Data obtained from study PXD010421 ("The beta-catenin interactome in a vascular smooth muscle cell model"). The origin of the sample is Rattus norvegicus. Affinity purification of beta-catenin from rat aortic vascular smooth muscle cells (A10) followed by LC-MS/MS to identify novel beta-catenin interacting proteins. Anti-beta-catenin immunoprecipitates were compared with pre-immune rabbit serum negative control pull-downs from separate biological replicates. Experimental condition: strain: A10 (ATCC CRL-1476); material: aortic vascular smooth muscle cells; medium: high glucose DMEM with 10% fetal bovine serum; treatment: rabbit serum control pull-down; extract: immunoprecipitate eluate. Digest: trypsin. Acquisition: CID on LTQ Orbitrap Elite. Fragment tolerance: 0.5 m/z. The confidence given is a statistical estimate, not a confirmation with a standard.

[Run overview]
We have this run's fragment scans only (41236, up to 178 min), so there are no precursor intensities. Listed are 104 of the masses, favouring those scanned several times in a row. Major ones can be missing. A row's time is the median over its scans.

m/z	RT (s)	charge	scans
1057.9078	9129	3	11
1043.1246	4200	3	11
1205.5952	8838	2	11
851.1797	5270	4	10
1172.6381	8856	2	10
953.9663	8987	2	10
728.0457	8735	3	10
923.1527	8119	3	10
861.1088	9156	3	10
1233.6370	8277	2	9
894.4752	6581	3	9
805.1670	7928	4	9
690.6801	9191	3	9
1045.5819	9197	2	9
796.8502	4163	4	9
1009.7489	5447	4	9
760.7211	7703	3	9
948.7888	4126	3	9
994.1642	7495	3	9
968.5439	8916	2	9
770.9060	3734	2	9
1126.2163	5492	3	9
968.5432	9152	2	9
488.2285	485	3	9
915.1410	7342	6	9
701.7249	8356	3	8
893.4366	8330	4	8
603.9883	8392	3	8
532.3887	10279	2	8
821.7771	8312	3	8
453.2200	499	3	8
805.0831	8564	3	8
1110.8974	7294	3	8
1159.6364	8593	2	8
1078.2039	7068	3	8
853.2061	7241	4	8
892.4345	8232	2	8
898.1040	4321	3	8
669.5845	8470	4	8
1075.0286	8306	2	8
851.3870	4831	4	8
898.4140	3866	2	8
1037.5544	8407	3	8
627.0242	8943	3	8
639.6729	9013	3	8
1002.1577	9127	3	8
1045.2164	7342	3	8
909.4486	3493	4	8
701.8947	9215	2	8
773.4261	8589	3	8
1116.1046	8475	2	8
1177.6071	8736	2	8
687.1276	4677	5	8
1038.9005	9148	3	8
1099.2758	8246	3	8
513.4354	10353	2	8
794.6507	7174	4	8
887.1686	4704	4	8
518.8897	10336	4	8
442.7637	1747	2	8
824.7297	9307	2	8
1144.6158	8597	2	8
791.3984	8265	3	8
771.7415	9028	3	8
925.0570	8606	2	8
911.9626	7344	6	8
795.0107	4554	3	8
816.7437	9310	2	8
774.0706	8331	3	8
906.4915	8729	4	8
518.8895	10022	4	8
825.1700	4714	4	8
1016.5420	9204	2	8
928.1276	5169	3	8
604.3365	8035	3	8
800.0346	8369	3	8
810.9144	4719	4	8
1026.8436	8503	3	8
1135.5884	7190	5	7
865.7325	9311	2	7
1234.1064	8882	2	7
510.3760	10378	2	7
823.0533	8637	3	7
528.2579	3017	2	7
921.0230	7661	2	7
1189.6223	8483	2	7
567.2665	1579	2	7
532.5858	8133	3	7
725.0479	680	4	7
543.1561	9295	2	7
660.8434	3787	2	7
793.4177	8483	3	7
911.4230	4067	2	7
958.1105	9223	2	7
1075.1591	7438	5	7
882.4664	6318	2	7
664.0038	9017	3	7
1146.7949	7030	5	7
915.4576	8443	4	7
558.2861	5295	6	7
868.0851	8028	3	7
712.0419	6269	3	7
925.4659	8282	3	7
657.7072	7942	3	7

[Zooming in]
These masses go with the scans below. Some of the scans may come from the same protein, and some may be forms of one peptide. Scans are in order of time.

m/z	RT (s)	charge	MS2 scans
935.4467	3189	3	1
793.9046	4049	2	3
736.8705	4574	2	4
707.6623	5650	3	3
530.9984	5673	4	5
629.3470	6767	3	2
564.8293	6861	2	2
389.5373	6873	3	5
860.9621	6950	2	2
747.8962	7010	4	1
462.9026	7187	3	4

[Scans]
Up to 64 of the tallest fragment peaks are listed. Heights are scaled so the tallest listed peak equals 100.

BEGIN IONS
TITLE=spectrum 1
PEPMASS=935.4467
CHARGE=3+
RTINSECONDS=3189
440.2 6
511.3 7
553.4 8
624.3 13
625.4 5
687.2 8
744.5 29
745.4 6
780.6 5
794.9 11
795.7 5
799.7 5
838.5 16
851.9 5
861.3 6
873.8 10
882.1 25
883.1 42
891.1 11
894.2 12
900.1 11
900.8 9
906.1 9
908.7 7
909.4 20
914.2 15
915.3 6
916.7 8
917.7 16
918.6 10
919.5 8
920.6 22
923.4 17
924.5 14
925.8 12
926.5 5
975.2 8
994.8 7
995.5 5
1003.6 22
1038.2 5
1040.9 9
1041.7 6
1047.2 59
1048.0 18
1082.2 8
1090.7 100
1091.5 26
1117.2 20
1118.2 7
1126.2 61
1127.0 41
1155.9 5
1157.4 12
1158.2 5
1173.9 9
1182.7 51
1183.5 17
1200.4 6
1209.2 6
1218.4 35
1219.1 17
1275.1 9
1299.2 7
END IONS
Assignments: 744.5 y12(2+) | 794.9 y13(2+) | 838.5 y14(2+) | 882.1 y15(2+) | 1003.6 y17(2+) | 1047.2 y18(2+) | 1090.7 y19(2+) | 1126.2 y20(2+) | 1182.7 y21(2+) | 1218.4 y22(2+) | 440.2 b5 | 553.4 b6 | 624.3 b7 | 916.7 b18(2+) | 1117.2 y20-H2O(2+) | 780.6 b9-H2O | 909.4 b10-H2O | 625.4 b7 iso1
Peptide matches: {"LAALALASSENSSTPEEC(+57.02)EEVNEKPK at M+1": "low", "LAALALASSEN(+0.98)SSTPEEC(+57.02)EEVNEKPK": "very low"}
Protein: Nucleolar protein 56 (Nop56, F7FCF9), if the peptide is right

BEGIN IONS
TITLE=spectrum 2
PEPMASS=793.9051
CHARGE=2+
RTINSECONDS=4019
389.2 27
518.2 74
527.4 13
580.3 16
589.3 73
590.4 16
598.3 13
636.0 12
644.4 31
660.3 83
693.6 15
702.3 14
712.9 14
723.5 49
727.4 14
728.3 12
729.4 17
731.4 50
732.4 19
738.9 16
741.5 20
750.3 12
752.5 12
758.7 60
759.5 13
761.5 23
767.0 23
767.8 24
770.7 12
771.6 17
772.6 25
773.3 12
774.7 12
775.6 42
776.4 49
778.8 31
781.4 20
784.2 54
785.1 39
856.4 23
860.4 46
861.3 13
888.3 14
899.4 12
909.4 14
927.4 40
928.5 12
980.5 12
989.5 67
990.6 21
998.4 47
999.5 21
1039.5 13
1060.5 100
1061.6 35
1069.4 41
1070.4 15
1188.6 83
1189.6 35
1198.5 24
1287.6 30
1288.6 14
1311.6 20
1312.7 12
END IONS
Assignments: 389.2 y3 | 518.2 y4 | 589.3 y5 | 660.3 y6 | 731.4 y7 | 860.4 y8 | 989.5 y9 | 1060.5 y10 | 1188.6 y11 | 1287.6 y12 | 644.4 y12(2+) | 729.4 y14(2+) | 527.4 b5 | 598.3 b6 | 727.4 b7 | 856.4 b8 | 927.4 b9 | 998.4 b10 | 1069.4 b11 | 1198.5 b12 | 1311.6 b13 | 580.3 b6-H2O | 909.4 b9-H2O | 980.5 b10-H2O | 899.4 a9 | 590.4 y5 iso1 | 732.4 y7 iso1 | 861.3 y8 iso1 | 928.5 b9 iso1 | 990.6 y9 iso1 | 999.5 b10 iso1 | 1061.6 y10 iso1 | 1070.4 b11 iso1 | 1189.6 y11 iso1 | 1288.6 y12 iso1 | 1312.7 b13 iso1
Peptide matches: {"EAVVQAEEAAAEITR": "high"}
Protein: Nucleolar protein 56 (Nop56, F7FCF9)

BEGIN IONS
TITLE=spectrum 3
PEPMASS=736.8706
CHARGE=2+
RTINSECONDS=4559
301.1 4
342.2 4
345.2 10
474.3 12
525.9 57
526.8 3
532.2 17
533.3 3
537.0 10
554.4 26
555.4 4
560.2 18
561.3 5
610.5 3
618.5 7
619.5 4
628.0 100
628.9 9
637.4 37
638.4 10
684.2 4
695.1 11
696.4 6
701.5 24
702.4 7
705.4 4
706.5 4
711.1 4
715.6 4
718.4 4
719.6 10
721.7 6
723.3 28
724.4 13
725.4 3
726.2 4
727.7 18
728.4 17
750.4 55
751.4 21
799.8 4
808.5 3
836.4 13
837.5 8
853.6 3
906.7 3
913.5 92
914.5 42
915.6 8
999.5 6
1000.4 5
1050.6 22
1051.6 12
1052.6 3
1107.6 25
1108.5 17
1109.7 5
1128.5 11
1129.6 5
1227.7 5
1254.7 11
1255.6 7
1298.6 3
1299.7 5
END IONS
Assignments: -
Peptide matches: unidentified

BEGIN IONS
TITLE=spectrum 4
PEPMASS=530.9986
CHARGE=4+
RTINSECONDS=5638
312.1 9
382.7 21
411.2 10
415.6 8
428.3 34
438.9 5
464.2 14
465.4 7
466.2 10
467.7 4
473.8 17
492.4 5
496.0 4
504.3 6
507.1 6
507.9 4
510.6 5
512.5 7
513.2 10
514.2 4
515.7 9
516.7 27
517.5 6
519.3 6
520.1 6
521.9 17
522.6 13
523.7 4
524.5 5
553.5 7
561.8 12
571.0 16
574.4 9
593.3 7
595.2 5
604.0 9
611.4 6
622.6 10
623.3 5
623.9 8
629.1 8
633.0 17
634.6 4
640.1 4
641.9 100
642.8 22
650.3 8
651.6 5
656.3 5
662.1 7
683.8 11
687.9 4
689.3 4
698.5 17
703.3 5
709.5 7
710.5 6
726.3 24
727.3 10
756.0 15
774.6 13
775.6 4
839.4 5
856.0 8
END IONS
Assignments: 312.1 y2 | 411.2 y3 | 574.4 y4 | 703.3 y5 | 641.9 y10(2+) | 428.3 y10(3+) | 698.5 y11(2+) | 466.2 y11(3+) | 756.0 y12(2+) | 629.1 y15(3+) | 464.2 b4 | 611.4 b5 | 726.3 b6 | 839.4 b7 | 774.6 b13(2+) | 856.0 b14(2+) | 727.3 b6 iso1
Peptide matches: {"HVINFDLPSDIEEYVHR and a calcium ion in place of two protons (+37.947 Da), position not fixed by the fragments": "fairly high"}
Protein: RNA helicase (Ddx3x, D4ADE8)

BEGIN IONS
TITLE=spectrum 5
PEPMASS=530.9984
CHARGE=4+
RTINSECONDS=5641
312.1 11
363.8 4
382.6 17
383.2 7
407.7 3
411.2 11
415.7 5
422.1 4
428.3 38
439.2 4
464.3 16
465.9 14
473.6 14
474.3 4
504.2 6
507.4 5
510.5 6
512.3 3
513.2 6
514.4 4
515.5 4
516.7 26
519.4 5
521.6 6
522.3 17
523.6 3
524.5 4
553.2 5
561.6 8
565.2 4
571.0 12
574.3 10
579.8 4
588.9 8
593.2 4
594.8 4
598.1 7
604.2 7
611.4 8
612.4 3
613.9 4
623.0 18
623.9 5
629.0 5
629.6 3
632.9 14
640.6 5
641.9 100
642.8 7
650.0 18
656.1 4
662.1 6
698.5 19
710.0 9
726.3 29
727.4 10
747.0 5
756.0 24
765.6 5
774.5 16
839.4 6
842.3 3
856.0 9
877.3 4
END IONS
Assignments: -
Peptide matches: unidentified

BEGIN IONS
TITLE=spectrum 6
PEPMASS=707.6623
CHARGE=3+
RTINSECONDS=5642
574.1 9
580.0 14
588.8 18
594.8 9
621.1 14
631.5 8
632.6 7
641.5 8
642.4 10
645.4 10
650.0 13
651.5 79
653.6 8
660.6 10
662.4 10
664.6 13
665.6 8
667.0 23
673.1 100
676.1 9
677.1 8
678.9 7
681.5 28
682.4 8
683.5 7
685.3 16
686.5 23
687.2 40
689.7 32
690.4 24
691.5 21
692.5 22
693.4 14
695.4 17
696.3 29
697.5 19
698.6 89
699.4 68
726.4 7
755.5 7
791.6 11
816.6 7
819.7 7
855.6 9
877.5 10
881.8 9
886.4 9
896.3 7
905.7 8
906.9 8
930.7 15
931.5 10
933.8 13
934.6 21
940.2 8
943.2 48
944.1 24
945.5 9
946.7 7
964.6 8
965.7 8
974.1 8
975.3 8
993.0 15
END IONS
Assignments: -
Peptide matches: not identified

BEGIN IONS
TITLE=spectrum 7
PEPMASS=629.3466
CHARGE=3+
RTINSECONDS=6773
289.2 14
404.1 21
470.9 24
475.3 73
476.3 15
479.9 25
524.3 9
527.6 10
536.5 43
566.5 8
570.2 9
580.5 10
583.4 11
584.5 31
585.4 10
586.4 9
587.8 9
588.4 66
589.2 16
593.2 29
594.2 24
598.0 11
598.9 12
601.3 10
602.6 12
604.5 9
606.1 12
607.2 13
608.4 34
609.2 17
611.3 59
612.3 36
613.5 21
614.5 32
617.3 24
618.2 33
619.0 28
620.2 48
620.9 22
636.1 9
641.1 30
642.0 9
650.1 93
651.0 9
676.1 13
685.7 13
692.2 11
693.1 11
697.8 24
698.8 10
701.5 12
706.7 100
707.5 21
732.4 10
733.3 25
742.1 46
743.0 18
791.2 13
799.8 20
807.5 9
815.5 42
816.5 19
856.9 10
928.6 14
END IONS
Assignments: 289.2 y2 | 404.1 y3 | 475.3 y4 | 588.4 y5 | 701.5 y6 | 815.5 y7 | 928.6 y8 | 685.7 y12(2+) | 479.9 b10(2+) | 536.5 b11(2+) | 650.1 b13(2+) | 706.7 b14(2+) | 742.1 b15(2+) | 799.8 b16(2+) | 584.5 b12-H2O(2+) | 641.1 b13-H2O(2+) | 476.3 y4 iso1 | 589.2 y5 iso1 | 816.5 y7 iso1
Peptide matches: {"GGHPPAIQSLINLLADNR": "high"}
Protein: Nuclear receptor coactivator 5 (Ncoa5, A0A8I6AHM9)

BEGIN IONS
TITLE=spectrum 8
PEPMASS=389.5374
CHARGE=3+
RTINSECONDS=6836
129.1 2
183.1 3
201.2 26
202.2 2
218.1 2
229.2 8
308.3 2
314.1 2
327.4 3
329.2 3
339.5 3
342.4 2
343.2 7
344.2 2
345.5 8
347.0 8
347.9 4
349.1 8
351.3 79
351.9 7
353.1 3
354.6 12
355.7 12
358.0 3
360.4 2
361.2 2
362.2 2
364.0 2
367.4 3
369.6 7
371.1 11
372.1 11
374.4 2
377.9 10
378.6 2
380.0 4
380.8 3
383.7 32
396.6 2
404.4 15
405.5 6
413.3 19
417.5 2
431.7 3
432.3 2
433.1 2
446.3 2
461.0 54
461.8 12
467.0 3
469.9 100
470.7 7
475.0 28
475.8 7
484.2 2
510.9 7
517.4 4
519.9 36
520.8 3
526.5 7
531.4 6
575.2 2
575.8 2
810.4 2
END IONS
Assignments: 218.1 y2 | 413.3 y7(2+) | 469.9 y8(2+) | 526.5 y9(2+) | 229.2 b2 | 361.2 b6(2+) | 475.0 b8(2+) | 510.9 b9(2+) | 129.1 y1-H2O | 329.2 y3-H2O | 404.4 y7-H2O(2+) | 461.0 y8-H2O(2+) | 201.2 a2 or y2-NH3 | 383.7 p-H2O(3+)
Peptide matches: {"DLLDLLVEAK with a calcium ion in place of two protons (+37.947 Da) (unlocalised)": "fairly high"}
Protein: RNA helicase (Ddx3x, D4ADE8)

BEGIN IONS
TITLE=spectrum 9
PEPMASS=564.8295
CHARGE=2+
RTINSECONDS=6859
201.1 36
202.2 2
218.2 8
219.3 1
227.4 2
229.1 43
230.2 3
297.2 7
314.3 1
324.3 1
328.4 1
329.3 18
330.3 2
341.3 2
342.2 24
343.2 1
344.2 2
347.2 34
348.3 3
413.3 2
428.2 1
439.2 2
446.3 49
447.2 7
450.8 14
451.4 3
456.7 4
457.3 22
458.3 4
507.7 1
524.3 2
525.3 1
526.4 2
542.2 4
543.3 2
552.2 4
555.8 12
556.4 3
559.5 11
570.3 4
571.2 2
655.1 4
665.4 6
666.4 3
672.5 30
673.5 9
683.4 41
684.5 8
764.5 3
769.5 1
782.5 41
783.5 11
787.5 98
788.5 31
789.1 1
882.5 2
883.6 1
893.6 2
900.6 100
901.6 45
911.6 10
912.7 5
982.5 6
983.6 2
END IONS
Compared with scan 8, the neutral mass is about 37.95 Da lighter. Recurring here: that scan's b2 and y2. Moved by the same mass, divided by the ion's charge: scan 8's y8(2+) to 450.8.
Assignments: 218.2 y2 | 347.2 y3 | 446.3 y4 | 559.5 y5 | 672.5 y6 | 787.5 y7 | 900.6 y8 | 450.8 y8(2+) | 229.1 b2 | 342.2 b3 | 457.3 b4 | 570.3 b5 | 683.4 b6 | 782.5 b7 | 911.6 b8 | 982.5 b9 | 329.3 y3-H2O | 552.2 b5-H2O | 665.4 b6-H2O | 764.5 b7-H2O | 201.1 a2 | 555.8 p-H2O(2+) | 447.2 y4 iso1 | 458.3 b4 iso1 | 571.2 b5 iso1 | 666.4 b6-H2O iso1 | 673.5 y6 iso1 | 684.5 b6 iso1 | 783.5 b7 iso1 | 788.5 y7 iso1 | 901.6 y8 iso1 | 912.7 b8 iso1 | 983.6 b9 iso1
Peptide matches: {"DLLDLLVEAK": "high"}
Protein: RNA helicase (Ddx3x, D4ADE8)

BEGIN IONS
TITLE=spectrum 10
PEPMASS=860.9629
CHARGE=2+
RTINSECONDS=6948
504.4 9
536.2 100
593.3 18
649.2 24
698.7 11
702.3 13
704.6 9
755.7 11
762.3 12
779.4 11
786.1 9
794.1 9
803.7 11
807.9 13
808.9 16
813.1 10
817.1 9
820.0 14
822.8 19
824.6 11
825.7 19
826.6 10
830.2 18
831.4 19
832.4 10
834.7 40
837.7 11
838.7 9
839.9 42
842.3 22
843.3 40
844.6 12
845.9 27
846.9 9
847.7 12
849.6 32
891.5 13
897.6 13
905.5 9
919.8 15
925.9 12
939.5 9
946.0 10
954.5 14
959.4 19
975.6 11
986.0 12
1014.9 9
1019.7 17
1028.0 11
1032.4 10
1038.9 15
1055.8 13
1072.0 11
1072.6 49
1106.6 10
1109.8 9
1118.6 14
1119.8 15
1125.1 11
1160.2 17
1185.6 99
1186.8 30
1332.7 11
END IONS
Assignments: 536.2 y4 | 649.2 y5 | 762.3 y6 | 891.5 y7 | 1019.7 y8 | 1118.6 y9 | 1332.7 y11 | 702.3 b6 | 959.4 b8 | 1072.6 b9 | 1185.6 b10 | 1186.8 b10 iso1
Peptide matches: {"(+57.02)-LFADVVQELLPEYK": "medium"}
Protein: DNA replication licensing factor MCM7 (Mcm7, A6KSS8), if the peptide is right

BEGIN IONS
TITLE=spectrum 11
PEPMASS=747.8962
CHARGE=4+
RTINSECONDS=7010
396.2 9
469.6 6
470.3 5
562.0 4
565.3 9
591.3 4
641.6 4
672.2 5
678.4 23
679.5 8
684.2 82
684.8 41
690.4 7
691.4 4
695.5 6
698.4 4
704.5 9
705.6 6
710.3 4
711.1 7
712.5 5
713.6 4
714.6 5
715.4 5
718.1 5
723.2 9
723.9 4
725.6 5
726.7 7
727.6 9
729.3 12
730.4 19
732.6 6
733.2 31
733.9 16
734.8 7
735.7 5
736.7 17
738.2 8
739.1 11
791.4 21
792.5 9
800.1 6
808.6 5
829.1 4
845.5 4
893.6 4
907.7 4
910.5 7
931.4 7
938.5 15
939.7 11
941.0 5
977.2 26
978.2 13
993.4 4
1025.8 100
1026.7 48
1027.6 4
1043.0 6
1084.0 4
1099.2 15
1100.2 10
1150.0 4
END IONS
Assignments: -
Peptide matches: no confident match

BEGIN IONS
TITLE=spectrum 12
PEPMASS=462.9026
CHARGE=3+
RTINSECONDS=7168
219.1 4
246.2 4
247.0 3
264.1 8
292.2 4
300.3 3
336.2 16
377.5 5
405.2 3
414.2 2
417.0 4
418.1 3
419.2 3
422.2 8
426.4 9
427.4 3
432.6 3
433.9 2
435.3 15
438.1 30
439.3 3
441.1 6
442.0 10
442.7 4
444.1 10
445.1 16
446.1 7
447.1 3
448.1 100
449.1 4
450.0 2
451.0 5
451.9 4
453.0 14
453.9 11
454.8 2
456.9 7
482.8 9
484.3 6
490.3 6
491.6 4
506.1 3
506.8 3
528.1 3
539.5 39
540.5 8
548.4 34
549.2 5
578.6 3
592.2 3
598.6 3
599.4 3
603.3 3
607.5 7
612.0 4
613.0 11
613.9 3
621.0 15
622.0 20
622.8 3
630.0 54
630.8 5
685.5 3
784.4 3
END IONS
Assignments: -
Peptide matches: not identified

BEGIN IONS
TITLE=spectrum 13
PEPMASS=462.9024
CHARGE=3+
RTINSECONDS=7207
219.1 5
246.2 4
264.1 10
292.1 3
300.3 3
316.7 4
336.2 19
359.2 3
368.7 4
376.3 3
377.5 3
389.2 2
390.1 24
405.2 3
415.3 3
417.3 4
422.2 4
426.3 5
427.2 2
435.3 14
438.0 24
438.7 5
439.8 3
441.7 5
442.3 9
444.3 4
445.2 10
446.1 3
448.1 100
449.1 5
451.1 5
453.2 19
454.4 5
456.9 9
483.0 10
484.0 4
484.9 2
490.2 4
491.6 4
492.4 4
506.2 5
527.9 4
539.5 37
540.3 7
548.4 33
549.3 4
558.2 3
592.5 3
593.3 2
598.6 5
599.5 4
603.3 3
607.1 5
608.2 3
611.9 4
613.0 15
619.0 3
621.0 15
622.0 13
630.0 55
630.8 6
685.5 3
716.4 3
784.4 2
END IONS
Assignments: -
Peptide matches: unidentified

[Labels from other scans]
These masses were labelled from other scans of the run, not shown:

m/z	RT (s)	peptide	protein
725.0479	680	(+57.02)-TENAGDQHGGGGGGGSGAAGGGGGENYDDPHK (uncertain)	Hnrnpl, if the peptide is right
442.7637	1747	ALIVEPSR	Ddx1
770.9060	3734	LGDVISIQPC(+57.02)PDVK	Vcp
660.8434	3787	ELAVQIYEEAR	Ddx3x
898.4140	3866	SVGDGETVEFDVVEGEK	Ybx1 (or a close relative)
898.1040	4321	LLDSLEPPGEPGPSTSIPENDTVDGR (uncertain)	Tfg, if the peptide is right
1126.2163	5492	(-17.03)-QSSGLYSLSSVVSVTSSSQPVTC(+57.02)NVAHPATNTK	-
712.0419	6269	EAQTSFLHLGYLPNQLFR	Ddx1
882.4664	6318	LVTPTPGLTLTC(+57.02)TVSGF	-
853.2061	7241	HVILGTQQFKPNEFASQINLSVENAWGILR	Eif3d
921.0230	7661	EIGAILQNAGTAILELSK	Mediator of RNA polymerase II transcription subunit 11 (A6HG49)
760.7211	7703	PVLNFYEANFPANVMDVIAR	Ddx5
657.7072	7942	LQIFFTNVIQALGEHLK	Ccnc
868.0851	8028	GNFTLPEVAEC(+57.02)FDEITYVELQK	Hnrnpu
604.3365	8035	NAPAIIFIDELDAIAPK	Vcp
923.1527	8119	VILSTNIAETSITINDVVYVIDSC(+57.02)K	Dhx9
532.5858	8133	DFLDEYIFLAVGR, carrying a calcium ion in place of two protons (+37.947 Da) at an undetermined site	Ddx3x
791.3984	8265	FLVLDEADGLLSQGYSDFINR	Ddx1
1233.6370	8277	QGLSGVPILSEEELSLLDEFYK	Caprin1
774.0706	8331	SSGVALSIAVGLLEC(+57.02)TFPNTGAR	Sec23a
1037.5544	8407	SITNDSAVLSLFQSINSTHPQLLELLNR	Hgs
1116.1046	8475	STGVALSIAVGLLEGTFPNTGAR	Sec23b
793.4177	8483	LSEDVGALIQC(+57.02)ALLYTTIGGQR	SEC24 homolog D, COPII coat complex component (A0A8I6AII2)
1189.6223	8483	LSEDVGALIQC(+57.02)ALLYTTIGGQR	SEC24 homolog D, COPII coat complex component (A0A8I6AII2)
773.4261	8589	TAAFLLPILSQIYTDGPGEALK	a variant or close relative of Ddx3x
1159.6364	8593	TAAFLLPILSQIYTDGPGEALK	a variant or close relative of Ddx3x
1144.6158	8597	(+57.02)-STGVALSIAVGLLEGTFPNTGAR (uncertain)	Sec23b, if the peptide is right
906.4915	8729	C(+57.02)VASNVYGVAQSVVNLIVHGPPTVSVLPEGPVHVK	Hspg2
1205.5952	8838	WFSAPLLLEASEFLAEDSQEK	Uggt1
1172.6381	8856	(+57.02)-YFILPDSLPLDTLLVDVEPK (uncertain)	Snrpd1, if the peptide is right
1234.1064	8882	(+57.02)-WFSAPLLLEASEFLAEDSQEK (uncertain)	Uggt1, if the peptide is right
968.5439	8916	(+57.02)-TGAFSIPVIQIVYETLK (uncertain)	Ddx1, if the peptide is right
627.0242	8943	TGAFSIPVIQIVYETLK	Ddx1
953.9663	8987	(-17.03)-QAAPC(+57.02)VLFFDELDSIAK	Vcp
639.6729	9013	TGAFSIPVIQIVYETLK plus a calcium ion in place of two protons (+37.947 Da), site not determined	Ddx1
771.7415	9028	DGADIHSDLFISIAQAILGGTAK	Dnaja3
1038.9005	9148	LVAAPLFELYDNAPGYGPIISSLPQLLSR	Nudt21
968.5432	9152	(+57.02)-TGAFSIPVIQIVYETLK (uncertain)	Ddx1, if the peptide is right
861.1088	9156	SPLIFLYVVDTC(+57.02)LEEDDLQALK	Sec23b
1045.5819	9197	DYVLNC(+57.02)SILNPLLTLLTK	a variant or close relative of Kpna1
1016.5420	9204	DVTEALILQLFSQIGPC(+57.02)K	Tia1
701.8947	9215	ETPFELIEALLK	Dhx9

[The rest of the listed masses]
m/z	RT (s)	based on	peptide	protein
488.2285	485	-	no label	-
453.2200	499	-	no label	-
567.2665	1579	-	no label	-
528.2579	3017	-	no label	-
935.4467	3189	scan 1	LAALALASSENSSTPEEC(+57.02)EEVNEKPK at M+1 (uncertain)	Nop56, if the peptide is right
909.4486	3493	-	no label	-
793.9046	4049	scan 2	EAVVQAEEAAAEITR	Nop56
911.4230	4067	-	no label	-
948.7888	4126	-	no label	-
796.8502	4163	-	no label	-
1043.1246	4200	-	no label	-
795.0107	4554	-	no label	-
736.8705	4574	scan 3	no label	-
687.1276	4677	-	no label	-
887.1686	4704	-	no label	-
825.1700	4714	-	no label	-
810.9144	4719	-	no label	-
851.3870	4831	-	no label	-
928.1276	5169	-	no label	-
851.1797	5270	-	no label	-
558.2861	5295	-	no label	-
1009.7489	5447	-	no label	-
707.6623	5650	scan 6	no label	-
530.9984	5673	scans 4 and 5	HVINFDLPSDIEEYVHR, carrying a calcium ion in place of two protons (+37.947 Da) at an undetermined site	Ddx3x
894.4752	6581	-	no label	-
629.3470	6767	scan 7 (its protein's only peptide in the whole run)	GGHPPAIQSLINLLADNR	Ncoa5 (rests on one peptide)
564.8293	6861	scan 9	DLLDLLVEAK	Ddx3x
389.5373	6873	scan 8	DLLDLLVEAK with a calcium ion in place of two protons (+37.947 Da) (unlocalised)	Ddx3x
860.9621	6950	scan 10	(+57.02)-LFADVVQELLPEYK (uncertain)	Mcm7, if the peptide is right
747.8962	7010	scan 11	no label	-
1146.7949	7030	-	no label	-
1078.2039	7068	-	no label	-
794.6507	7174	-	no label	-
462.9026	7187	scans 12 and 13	no label	-
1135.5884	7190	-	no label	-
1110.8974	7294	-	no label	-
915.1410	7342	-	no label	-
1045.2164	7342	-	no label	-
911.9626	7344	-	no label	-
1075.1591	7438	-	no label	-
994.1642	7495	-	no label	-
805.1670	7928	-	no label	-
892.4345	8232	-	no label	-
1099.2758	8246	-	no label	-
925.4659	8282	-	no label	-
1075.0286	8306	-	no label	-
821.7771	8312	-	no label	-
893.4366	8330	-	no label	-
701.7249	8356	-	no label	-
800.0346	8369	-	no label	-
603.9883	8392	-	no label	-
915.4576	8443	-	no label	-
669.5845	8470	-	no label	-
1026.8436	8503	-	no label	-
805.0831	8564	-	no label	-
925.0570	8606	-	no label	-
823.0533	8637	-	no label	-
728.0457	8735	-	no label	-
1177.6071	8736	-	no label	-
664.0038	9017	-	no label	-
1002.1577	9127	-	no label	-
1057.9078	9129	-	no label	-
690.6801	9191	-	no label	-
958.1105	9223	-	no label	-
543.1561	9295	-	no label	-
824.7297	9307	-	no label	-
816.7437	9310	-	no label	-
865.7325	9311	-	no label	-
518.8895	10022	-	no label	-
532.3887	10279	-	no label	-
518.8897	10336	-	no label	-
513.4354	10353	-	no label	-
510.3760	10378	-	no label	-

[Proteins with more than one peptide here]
- Scans 4, 8 and 9: 2 peptides of RNA helicase (Ddx3x, D4ADE8). These scans cover residues 512-528 and 555-564 of its 662 residues.